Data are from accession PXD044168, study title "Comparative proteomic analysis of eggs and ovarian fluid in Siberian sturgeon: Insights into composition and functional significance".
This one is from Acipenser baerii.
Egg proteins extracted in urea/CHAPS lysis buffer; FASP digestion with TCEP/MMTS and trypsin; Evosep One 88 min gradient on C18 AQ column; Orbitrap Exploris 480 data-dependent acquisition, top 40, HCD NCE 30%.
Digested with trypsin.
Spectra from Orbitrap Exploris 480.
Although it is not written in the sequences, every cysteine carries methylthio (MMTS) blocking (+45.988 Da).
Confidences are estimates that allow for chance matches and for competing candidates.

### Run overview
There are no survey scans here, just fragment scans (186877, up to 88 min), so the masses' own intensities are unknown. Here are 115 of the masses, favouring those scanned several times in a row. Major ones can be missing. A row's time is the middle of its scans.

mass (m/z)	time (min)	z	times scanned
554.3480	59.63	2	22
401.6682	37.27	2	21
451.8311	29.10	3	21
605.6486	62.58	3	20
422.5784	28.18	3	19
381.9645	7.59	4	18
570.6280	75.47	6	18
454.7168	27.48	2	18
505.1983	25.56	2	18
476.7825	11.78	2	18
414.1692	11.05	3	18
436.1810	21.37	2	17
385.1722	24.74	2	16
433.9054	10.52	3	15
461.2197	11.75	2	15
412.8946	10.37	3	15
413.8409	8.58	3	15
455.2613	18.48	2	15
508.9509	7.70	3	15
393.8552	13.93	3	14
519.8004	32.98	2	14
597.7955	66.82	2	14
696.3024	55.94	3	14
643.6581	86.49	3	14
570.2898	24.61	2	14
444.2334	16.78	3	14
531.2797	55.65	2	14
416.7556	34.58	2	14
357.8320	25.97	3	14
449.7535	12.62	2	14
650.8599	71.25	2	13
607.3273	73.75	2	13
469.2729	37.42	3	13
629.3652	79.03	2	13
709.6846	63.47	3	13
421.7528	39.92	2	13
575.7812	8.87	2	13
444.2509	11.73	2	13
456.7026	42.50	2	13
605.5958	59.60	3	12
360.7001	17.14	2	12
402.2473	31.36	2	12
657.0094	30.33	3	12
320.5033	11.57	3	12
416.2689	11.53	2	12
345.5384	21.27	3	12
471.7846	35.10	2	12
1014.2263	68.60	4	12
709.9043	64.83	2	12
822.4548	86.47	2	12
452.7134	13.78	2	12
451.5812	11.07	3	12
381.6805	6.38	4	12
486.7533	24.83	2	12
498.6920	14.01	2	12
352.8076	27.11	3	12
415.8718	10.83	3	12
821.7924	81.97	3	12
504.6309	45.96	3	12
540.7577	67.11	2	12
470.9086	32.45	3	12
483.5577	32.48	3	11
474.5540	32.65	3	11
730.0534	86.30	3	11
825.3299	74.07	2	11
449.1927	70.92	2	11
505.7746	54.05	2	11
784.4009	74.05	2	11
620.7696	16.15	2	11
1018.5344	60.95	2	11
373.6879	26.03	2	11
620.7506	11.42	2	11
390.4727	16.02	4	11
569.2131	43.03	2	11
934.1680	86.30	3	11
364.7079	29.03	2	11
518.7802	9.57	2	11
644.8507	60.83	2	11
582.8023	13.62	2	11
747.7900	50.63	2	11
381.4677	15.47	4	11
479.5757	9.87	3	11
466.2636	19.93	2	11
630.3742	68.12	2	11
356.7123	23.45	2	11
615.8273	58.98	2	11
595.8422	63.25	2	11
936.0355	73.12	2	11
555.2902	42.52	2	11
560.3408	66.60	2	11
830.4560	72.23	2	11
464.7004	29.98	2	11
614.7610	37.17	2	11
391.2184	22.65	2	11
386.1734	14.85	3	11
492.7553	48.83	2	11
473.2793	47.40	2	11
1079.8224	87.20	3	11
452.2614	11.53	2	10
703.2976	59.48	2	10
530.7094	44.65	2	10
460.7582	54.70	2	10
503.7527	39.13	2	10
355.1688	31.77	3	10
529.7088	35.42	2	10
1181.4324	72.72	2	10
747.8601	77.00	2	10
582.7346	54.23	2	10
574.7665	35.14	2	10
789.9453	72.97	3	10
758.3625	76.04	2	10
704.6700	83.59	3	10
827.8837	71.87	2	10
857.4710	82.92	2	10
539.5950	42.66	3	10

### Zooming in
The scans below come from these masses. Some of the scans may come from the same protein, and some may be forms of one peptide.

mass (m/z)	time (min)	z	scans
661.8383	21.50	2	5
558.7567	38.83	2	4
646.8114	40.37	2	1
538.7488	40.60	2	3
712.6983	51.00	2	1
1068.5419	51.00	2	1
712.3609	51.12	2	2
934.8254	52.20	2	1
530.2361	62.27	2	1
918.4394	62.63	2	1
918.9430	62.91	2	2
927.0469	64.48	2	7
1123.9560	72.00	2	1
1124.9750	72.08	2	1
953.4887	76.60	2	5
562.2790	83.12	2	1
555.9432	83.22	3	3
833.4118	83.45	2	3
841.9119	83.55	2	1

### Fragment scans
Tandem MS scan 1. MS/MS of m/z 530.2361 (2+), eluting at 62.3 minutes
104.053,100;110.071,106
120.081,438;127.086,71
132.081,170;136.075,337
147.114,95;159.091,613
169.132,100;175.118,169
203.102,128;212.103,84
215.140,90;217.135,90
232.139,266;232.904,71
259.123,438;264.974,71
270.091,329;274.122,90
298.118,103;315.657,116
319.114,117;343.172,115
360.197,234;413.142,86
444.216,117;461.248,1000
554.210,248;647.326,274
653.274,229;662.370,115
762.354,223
Ion assignments:
175.12	y1
232.14	y2
360.20	y3
461.25	y4
647.33	y5
762.35	y6
298.12	b2
413.14	b3
343.17	y3-NH3
444.22	y4-NH3
315.66	y5-NH3^2+
159.09	immonium W
Best candidate: (-17.03)-QWDWTQGR
Probability correct: 0.99

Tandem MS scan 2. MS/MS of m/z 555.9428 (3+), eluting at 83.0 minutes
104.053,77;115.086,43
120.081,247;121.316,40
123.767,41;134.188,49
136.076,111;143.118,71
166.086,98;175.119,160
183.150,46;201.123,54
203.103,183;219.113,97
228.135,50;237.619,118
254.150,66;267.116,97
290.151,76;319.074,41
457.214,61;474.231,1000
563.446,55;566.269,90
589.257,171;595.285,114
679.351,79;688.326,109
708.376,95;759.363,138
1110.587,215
Ion assignments:
175.12	y1
474.23	y4
237.62	y4^2+
589.26	y5
688.33	y6
759.36	y7
566.27	b5
679.35	b6
267.12	a2
201.12	int(LS)
104.05	immonium M
136.08	immonium Y
Best candidate: YMLSALVEAVDPSDR
Probability correct: 0.99

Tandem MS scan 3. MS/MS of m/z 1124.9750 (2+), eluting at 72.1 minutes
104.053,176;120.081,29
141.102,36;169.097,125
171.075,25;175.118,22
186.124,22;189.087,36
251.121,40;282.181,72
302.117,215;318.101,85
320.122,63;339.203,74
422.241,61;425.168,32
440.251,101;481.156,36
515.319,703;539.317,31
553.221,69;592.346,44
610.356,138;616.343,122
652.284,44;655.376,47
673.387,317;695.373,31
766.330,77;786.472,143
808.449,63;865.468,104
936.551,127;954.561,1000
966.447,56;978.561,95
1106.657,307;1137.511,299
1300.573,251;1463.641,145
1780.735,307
Ion assignments:
175.12	y1
425.17	y3
553.22	y4
652.28	y5
766.33	y6
966.45	y8
1137.51	y10
1300.57	y11
1463.64	y12
1780.74	y15
189.09	b2
320.12	b3
171.08	b2-H2O
302.12	b3-H2O
481.16	int(PACY)
104.05	immonium M
120.08	immonium F
Best candidate: STMFPACYYGNTVNVQCTR at M+2
Probability correct: 0.90

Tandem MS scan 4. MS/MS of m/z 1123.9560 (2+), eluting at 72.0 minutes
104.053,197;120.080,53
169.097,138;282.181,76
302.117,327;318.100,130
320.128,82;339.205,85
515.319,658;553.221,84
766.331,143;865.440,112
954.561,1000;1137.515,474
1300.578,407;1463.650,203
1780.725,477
Ion assignments:
553.22	y4
766.33	y6
1137.52	y10
1300.58	y11
1463.65	y12
1780.73	y15
320.13	b3
302.12	b3-H2O
169.10	int(PA)
104.05	immonium M
120.08	immonium F
Best candidate: STMFPACYYGNTVNVQCTR
Probability correct: 0.90

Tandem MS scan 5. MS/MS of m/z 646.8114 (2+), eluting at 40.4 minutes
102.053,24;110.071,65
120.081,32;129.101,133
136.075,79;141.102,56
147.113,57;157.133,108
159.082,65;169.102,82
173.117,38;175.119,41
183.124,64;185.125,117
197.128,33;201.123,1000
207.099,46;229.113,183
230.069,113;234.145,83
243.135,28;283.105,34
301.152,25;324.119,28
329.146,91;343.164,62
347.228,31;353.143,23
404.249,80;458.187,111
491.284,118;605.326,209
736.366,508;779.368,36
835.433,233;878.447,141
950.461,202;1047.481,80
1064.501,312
Ion assignments:
147.11	y1
234.15	y2
347.23	y3
404.25	y4
491.28	y5
605.33	y6
736.37	y7
835.43	y8
950.46	y9
1064.50	y10
343.16	b3
458.19	b4
129.10	y1-H2O
1047.48	y10-NH3
201.12	a2
329.15	int(NDV)
Best candidate: DINDVMNSGLSK
Probability correct: 0.99

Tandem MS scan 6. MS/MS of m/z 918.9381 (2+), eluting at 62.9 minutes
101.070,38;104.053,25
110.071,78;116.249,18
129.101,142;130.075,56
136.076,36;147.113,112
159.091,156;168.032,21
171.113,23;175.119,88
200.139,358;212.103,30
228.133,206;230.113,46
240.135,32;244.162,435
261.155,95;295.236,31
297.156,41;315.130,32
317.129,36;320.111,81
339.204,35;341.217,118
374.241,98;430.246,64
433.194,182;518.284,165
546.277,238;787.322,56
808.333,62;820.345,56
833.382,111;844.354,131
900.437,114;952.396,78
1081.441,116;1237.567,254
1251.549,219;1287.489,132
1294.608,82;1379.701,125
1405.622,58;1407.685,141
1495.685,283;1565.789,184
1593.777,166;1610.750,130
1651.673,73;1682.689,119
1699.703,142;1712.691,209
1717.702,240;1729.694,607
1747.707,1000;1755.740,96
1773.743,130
Ion assignments:
147.11	y1
261.16	y2
374.24	y3
952.40	y8
1081.44	y9
1251.55	y11
228.13	b2
341.22	b3
129.10	y1-H2O
1294.61	b13-H2O
200.14	a2
101.07	immonium Q
Best candidate: NILGSVGIEADDQCLNK at M+2
Probability correct: 0.99

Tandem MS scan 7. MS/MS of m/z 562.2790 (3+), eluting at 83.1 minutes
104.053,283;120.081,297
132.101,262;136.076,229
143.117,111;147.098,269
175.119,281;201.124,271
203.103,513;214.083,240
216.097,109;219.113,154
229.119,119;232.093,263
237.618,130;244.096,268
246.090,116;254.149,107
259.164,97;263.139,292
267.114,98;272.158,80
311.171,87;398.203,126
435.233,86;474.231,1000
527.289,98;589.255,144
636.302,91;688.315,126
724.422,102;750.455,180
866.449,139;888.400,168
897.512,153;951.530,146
Ion assignments:
175.12	y1
474.23	y4
237.62	y4^2+
589.26	y5
688.32	y6
888.40	y8
254.15	int(LSA-H2O)
272.16	int(LSA)
104.05	immonium M
136.08	immonium Y
Best candidate: YM(+15.99)LSALVEAVDPSDR at M+3
Probability correct: 0.90

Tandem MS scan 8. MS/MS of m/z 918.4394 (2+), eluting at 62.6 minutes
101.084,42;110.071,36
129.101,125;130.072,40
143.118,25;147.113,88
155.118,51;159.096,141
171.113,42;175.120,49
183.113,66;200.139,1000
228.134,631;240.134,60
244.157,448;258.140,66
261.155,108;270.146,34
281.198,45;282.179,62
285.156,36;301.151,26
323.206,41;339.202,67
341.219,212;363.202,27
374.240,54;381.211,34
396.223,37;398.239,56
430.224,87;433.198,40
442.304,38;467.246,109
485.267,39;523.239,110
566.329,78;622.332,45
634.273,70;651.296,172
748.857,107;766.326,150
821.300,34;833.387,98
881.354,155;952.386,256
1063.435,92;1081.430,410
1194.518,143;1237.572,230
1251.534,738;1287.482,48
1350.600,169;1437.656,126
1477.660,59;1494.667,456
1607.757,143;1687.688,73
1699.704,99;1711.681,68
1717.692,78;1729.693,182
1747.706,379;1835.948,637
Ion assignments:
147.11	y1
261.16	y2
374.24	y3
523.24	y4
651.30	y5
766.33	y6
881.35	y7
952.39	y8
1081.43	y9
1194.52	y10
1251.53	y11
1350.60	y12
1437.66	y13
1494.67	y14
1607.76	y15
228.13	b2
341.22	b3
398.24	b4
485.27	b5
129.10	y1-H2O
634.27	y5-NH3
1063.44	y9-H2O
323.21	b3-H2O
381.21	b4-NH3
566.33	b6-H2O
200.14	a2
143.12	int(LG-CO)
171.11	int(LG)
301.15	int(GSVG)
Best candidate: NILGSVGIEADDQCLNK at M+1
Probability correct: 0.99

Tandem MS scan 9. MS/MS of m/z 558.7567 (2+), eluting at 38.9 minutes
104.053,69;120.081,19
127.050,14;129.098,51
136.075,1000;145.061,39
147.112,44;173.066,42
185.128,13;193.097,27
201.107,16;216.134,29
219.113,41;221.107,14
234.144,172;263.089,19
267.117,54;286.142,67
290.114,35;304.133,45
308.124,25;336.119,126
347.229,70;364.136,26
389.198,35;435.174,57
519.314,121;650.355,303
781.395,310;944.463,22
Ion assignments:
147.11	y1
234.14	y2
347.23	y3
519.31	y5
650.36	y6
781.40	y7
944.46	y8
336.12	b3
216.13	y2-H2O
145.06	a2
308.12	a3
185.13	int(AI)
263.09	int(MM)
304.13	int(MTA)
364.14	int(MMT)
435.17	int(MMTA)
104.05	immonium M
136.08	immonium Y
Best candidate: DGYMMTAISK
Probability correct: 0.99

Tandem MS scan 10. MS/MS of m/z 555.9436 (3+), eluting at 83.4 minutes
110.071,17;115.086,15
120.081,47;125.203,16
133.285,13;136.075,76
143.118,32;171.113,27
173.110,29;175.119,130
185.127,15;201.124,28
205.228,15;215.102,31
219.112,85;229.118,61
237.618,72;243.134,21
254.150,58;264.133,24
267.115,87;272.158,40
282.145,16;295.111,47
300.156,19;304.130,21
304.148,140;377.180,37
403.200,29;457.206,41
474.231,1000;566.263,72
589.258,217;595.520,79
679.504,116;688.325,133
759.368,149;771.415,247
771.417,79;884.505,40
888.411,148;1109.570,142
Same precursor as scan 2 and at about the same time. Shared peaks include that scan's b5, y1, y4, y4^2+, y5, y6 and y7.
Ion assignments:
175.12	y1
377.18	y3
474.23	y4
237.62	y4^2+
589.26	y5
688.33	y6
759.37	y7
888.41	y8
295.11	b2
566.26	b5
457.21	y4-NH3
267.12	a2
143.12	int(AV-CO)
171.11	int(AV)
185.13	int(AL)
201.12	int(LS)
215.10	int(VD)
229.12	int(VE)
282.15	int(VEA-H2O)
300.16	int(VEA)
403.20	int(MLSA)
136.08	immonium Y
Best candidate: YMLSALVEAVDPSDR
Probability correct: 0.99

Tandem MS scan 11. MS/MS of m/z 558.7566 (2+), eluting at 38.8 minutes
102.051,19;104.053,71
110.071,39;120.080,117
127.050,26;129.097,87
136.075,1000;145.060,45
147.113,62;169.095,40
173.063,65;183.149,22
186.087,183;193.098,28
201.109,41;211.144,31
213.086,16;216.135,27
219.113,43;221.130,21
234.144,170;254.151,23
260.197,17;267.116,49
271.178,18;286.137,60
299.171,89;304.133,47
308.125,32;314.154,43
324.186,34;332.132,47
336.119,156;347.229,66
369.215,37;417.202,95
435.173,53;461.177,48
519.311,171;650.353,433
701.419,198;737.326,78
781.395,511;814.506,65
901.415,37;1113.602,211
Same precursor as scan 9 and at about the same time. The peaks in common include scan 9's b3, y1, y2, y3, y5, y6 and y7.
Ion assignments:
147.11	y1
234.14	y2
347.23	y3
519.31	y5
650.35	y6
781.40	y7
336.12	b3
216.14	y2-H2O
145.06	a2
308.13	a3
304.13	int(MTA)
435.17	int(MMTA)
104.05	immonium M
136.08	immonium Y
Best candidate: DGYMMTAISK
Probability correct: 0.99

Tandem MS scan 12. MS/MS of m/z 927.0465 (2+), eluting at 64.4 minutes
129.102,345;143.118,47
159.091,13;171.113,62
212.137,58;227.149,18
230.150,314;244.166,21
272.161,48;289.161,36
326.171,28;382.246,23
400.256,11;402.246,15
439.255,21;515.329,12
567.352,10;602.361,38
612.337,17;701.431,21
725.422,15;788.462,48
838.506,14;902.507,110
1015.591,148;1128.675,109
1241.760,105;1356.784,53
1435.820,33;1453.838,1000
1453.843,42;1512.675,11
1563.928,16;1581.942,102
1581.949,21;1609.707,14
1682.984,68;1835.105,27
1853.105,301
Ion assignments:
289.16	y3
402.25	y4
515.33	y5
602.36	y6
701.43	y7
788.46	y8
902.51	y9
1015.59	y10
1128.68	y11
1241.76	y12
1356.78	y13
1453.84	y14
1581.94	y15
1682.98	y16
171.11	b2
272.16	b3
400.26	b4
612.34	b6
725.42	b7
838.51	b8
1435.82	y14-H2O
1563.93	y15-H2O
382.25	b4-H2O
143.12	a2
244.17	a3
212.14	int(TK-H2O)
230.15	int(TK)
326.17	int(PDL)
439.26	int(PDLL)
Best candidate: AVTKPDLLLNSVSLIGGR
Probability correct: 0.99

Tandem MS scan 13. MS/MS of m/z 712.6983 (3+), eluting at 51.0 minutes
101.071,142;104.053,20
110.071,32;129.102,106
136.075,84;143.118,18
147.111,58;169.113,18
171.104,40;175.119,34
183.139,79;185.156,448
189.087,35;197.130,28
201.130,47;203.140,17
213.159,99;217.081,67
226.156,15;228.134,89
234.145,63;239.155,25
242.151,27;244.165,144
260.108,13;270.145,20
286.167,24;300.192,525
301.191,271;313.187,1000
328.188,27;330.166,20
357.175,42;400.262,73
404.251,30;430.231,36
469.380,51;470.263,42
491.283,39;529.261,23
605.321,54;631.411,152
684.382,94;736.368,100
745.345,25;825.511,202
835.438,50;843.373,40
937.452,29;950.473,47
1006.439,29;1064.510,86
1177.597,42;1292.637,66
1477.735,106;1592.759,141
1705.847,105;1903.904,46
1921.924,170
Ion assignments:
147.11	y1
234.15	y2
404.25	y4
491.28	y5
605.32	y6
736.37	y7
835.44	y8
950.47	y9
1064.51	y10
1177.60	y11
1292.64	y12
1477.74	y14
1592.76	y15
1705.85	y16
1921.92	y18
213.16	b2
300.19	b3
129.10	y1-H2O
1903.90	y18-H2O
330.17	int(ISE)
104.05	immonium M
Best candidate: VISELN(+0.98)GKDINDVMNSGLSK at M+2
Probability correct: 0.90

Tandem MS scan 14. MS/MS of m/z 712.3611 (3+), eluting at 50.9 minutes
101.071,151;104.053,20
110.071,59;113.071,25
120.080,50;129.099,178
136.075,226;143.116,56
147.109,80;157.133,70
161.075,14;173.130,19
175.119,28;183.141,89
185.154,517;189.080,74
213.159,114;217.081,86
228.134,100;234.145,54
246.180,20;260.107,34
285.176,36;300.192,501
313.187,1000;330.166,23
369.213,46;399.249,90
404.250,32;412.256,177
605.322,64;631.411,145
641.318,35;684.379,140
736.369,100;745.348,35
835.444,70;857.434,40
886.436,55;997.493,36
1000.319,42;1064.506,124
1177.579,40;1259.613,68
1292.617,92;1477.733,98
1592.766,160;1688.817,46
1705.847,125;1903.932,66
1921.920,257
Ion assignments:
234.15	y2
404.25	y4
605.32	y6
736.37	y7
835.44	y8
1064.51	y10
1177.58	y11
1292.62	y12
1477.73	y14
1592.77	y15
1705.85	y16
1921.92	y18
213.16	b2
300.19	b3
1688.82	y16-NH3
641.32	b12-H2O^2+
330.17	int(ISE)
104.05	immonium M
Best candidate: VISELN(+0.98)GKDINDVMNSGLSK at M+1
Probability correct: 0.90

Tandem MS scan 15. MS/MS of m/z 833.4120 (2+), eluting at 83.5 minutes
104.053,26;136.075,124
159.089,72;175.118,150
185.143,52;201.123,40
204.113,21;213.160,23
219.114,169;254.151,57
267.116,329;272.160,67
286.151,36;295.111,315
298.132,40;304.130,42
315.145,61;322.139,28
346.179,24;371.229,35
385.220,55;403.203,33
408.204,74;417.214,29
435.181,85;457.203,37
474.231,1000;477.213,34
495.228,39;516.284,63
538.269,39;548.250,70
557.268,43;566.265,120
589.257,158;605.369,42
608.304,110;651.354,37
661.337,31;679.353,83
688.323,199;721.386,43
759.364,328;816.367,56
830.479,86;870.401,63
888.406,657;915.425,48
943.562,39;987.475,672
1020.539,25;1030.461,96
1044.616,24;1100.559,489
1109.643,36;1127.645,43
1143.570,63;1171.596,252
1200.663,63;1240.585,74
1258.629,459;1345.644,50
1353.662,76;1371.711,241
The same neutral mass as scan 10, in a different charge state and at about the same time. Recurring here: that scan's b2, b5, y1, y4, y5, y6, y7 and y8.
Ion assignments:
175.12	y1
474.23	y4
589.26	y5
688.32	y6
759.36	y7
888.41	y8
987.48	y9
1100.56	y10
1171.60	y11
1258.63	y12
1371.71	y13
295.11	b2
495.23	b4
566.27	b5
679.35	b6
457.20	y4-NH3
870.40	y8-H2O
477.21	b4-H2O
548.25	b5-H2O
661.34	b6-H2O
267.12	a2
538.27	a5
651.35	a6
201.12	int(LS)
213.16	int(LV)
254.15	int(LSA-H2O)
272.16	int(LSA)
371.23	int(SALV)
403.20	int(MLSA)
104.05	immonium M
136.08	immonium Y
Best candidate: YMLSALVEAVDPSDR
Probability correct: 0.99
Probably co-isolated: WQICADAILPSNYK/2 at m/z 834.40, with b2 315.15, y5 608.30, y6 721.39, y9 1020.54, y12 1353.66

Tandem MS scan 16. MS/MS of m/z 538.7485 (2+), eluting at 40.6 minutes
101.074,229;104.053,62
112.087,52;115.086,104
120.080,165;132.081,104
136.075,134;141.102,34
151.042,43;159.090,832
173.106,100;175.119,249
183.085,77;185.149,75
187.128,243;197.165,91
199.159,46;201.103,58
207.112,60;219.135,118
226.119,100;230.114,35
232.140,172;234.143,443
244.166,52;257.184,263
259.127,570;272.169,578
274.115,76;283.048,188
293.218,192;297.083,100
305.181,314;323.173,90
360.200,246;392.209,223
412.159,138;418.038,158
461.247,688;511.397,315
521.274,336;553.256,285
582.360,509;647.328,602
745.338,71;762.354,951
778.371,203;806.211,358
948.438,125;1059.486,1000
Compared with scan 1, this peptide measures about 17.02 Da heavier. The peaks in common include scan 1's y1, y2, y3, y4, y5 and y6.
Ion assignments:
175.12	y1
232.14	y2
360.20	y3
461.25	y4
647.33	y5
762.35	y6
948.44	y7
412.16	b3-H2O
112.09	immonium R-NH3
159.09	immonium W
Best candidate: QWDWTQGR
Probability correct: 0.99

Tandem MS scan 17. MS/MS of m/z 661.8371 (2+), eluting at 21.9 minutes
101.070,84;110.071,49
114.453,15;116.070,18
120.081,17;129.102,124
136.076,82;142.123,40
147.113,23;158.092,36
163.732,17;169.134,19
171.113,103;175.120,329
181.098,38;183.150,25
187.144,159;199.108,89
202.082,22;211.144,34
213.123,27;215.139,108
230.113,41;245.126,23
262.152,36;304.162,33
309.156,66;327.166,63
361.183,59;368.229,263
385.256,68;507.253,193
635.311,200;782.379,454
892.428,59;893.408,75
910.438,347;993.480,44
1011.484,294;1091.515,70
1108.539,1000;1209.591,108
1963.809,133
Ion assignments:
147.11	y1
507.25	y5
635.31	y6
782.38	y7
910.44	y8
1011.48	y9
1108.54	y10
1209.59	y11
215.14	b2
309.16	y6-H2O^2+
892.43	y8-H2O
893.41	y8-NH3
993.48	y9-H2O
1091.52	y10-NH3
187.14	a2
120.08	immonium F
Best candidate: ITPTQFQGTSN(+0.98)K
Probability correct: 0.85

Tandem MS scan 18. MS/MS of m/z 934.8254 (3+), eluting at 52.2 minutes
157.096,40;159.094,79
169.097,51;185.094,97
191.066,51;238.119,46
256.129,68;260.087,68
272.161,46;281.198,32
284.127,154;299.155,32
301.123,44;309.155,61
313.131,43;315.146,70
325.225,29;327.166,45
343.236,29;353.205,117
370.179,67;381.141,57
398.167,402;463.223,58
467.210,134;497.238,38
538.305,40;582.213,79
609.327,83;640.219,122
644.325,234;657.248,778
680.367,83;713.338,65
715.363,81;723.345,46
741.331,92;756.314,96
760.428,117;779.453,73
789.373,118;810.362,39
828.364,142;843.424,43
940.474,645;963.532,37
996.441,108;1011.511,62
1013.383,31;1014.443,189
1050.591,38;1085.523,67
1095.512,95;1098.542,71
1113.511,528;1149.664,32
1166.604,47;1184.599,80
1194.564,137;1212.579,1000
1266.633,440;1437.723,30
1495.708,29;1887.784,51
Ion assignments:
644.33	y6
715.36	y7
843.42	y9
940.47	y10
1011.51	y11
1098.54	y12
1266.63	y14
272.16	b3
1050.59	b13
1149.66	b14
238.12	int(PAS-H2O)
256.13	int(PAS)
327.17	int(APAS)
Best candidate: LASVPAGGAIAAAVTTGGAPASAPGAAPAAEEK
Probability correct: 0.90

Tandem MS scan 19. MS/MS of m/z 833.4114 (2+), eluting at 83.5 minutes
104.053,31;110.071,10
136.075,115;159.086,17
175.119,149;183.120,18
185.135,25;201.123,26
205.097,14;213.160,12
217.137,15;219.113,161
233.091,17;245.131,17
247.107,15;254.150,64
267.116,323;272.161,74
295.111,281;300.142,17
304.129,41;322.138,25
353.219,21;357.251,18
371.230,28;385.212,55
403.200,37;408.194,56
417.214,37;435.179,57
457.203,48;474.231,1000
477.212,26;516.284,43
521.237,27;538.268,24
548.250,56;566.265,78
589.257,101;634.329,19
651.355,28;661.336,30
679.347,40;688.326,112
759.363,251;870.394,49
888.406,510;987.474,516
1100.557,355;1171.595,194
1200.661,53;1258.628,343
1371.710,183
Same neutral mass as scan 10, at another charge and at about the same time. Recurring here: that scan's b2, b5, y1, y4, y5, y6, y7 and y8.
Ion assignments:
175.12	y1
474.23	y4
589.26	y5
688.33	y6
759.36	y7
888.41	y8
987.47	y9
1100.56	y10
1171.60	y11
1258.63	y12
1371.71	y13
295.11	b2
408.19	b3
566.27	b5
679.35	b6
457.20	y4-NH3
870.39	y8-H2O
477.21	b4-H2O
548.25	b5-H2O
661.34	b6-H2O
267.12	a2
538.27	a5
651.36	a6
201.12	int(LS)
213.16	int(LV)
217.14	int(ML-CO)
245.13	int(ML)
254.15	int(LSA-H2O)
272.16	int(LSA)
371.23	int(SALV)
403.20	int(MLSA)
104.05	immonium M
136.08	immonium Y
Best candidate: YMLSALVEAVDPSDR
Probability correct: 0.99

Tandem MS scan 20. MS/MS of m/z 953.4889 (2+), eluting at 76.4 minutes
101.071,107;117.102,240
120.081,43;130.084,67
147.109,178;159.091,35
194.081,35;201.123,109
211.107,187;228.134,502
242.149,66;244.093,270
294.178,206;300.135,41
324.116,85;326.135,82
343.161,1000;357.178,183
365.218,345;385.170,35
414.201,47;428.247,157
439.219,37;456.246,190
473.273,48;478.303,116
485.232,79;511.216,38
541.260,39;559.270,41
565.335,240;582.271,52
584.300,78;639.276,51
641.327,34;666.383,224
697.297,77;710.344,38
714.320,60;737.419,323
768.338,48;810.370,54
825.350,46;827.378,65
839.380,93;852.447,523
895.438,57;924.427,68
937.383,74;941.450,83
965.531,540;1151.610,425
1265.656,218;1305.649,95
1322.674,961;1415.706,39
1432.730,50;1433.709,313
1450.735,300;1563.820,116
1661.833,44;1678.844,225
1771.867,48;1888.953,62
Ion assignments:
294.18	y2
365.22	y3
478.30	y4
565.34	y5
666.38	y6
737.42	y7
852.45	y8
965.53	y9
1151.61	y10
1265.66	y11
1322.67	y12
1450.74	y13
1563.82	y14
1678.84	y15
228.13	b2
343.16	b3
456.25	b4
584.30	b5
641.33	b6
941.45	b8
1305.65	y12-NH3
1432.73	y13-H2O
1433.71	y13-NH3
895.44	y16-NH3^2+
211.11	b2-NH3
326.14	b3-NH3
439.22	b4-NH3
924.43	b8-NH3
428.25	a4
201.12	int(SI)
242.15	int(LQ)
244.09	int(QD)
357.18	int(QDL)
414.20	int(DLQG)
101.07	immonium Q
120.08	immonium F
159.09	immonium W
Best candidate: VQDLQGNWLDATSIAFK
Probability correct: 0.99

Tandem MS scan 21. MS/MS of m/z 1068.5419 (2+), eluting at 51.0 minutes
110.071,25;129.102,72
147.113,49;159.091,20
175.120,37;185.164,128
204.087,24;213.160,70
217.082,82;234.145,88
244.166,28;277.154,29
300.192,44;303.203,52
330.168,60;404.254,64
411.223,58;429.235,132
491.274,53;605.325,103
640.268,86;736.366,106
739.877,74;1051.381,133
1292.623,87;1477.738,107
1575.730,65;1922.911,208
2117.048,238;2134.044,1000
Ion assignments:
147.11	y1
234.15	y2
404.25	y4
605.33	y6
736.37	y7
1292.62	y12
1477.74	y14
213.16	b2
300.19	b3
429.24	b4
129.10	y1-H2O
1575.73	y15-NH3
411.22	b4-H2O
185.16	a2
330.17	int(ISE)
Best candidate: VISELN(+0.98)GKDINDVMNSGLSK at M+2
Probability correct: 0.90

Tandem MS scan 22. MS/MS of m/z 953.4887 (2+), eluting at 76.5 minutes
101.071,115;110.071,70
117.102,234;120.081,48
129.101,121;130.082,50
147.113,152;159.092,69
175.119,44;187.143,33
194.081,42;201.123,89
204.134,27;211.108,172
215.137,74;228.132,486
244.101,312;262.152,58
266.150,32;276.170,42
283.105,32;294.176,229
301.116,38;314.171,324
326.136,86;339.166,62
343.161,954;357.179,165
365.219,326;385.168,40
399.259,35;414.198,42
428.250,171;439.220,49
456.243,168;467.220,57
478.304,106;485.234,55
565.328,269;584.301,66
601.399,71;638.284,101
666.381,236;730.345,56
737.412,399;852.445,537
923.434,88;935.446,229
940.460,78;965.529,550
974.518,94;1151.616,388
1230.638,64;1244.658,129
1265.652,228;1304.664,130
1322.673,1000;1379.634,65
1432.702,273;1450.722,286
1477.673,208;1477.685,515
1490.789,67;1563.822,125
The same precursor as scan 20 and at about the same time. The peaks in common include that scan's y7, y8, y9, y10, y11, y12, y13 and y14.
Ion assignments:
147.11	y1
294.18	y2
365.22	y3
478.30	y4
565.33	y5
666.38	y6
737.41	y7
852.45	y8
965.53	y9
1151.62	y10
1265.65	y11
1322.67	y12
1450.72	y13
1563.82	y14
228.13	b2
343.16	b3
456.24	b4
584.30	b5
129.10	y1-H2O
276.17	y2-H2O
1304.66	y12-H2O
1432.70	y13-H2O
211.11	b2-NH3
326.14	b3-NH3
439.22	b4-NH3
923.43	b8-H2O
428.25	a4
201.12	int(SI)
357.18	int(QDL)
414.20	int(DLQG)
485.23	int(QDLQ)
101.07	immonium Q
120.08	immonium F
159.09	immonium W
Best candidate: VQDLQGNWLDATSIAFK
Probability correct: 0.99
Probably co-isolated: LEALPCQQEEDLLSLR/2 at m/z 951.97, with y1 175.12, b3 314.17, y5 601.40, y8 974.52, y10 1230.64, y11 1379.63

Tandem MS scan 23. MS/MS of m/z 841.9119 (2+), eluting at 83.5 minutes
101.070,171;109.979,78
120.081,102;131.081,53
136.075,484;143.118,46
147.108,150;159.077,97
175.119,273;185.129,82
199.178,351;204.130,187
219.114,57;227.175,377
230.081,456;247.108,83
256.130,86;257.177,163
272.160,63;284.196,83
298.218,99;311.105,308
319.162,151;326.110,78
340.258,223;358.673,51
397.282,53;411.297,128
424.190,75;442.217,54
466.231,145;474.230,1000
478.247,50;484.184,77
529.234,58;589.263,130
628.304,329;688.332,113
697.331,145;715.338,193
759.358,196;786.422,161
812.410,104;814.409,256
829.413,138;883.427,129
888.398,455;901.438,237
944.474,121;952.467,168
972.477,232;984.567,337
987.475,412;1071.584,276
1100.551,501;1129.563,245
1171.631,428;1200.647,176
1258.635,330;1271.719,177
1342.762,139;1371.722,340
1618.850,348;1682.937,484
Ion assignments:
175.12	y1
474.23	y4
589.26	y5
688.33	y6
759.36	y7
888.40	y8
987.48	y9
1100.55	y10
1258.64	y12
1371.72	y13
311.11	b2
424.19	b3
247.11	b2-CH4SO
272.16	int(LSA)
284.20	int(ALV)
136.08	immonium Y
Best candidate: YM(+15.99)LSALVEAVDPSDR at M+1
Probability correct: 0.99

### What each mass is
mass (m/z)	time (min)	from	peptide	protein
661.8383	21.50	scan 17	ITPTQFQGTSN(+0.98)K	ZP4
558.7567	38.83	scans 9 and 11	DGYMMTAISK	ZP4
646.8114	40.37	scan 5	DINDVMNSGLSK	Large ribosomal subunit protein P2 (A0A444UEL3)
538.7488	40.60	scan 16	QWDWTQGR	RPL17
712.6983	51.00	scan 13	VISELN(+0.98)GKDINDVMNSGLSK at M+2	Large ribosomal subunit protein P2 (A0A444UEL3)
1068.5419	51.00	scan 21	VISELN(+0.98)GKDINDVMNSGLSK at M+2	Large ribosomal subunit protein P2 (A0A444UEL3)
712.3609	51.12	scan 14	VISELN(+0.98)GKDINDVMNSGLSK at M+1	Large ribosomal subunit protein P2 (A0A444UEL3)
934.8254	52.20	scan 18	LASVPAGGAIAAAVTTGGAPASAPGAAPAAEEK	Large ribosomal subunit protein P2 (A0A444UEL3)
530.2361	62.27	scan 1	(-17.03)-QWDWTQGR	RPL17
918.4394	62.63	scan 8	NILGSVGIEADDQCLNK at M+1	Large ribosomal subunit protein P2 (A0A444UEL3)
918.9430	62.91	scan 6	NILGSVGIEADDQCLNK at M+2	Large ribosomal subunit protein P2 (A0A444UEL3)
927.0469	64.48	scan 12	AVTKPDLLLNSVSLIGGR	ZP4
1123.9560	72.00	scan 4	STMFPACYYGNTVNVQCTR	ZP4
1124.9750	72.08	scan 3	STMFPACYYGNTVNVQCTR at M+2	ZP4
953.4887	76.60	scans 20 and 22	VQDLQGNWLDATSIAFK	ZP4
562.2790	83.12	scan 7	YM(+15.99)LSALVEAVDPSDR at M+3	ZP4
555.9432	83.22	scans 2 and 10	YMLSALVEAVDPSDR	ZP4
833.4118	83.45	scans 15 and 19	YMLSALVEAVDPSDR	ZP4
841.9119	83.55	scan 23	YM(+15.99)LSALVEAVDPSDR at M+1	ZP4

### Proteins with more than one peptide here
- Scans 2, 3, 4, 7, 9, 10, 11, 12, 15, 17, 19, 20, 22 and 23: 6 peptides of Zona pellucida sperm-binding protein 4 (ZP4, A0AAD8G097, Acipenser oxyrinchus). These scans cover residues 57-68, 71-87, 119-133 and 199-245 of its 589 residues.
- Scans 5, 6, 8, 13, 14, 18 and 21: 4 peptides of Large ribosomal subunit protein P2 (EOD39_14919, A0A444UEL3, Acipenser ruthenus). These scans cover residues 136-205 of its 226 residues.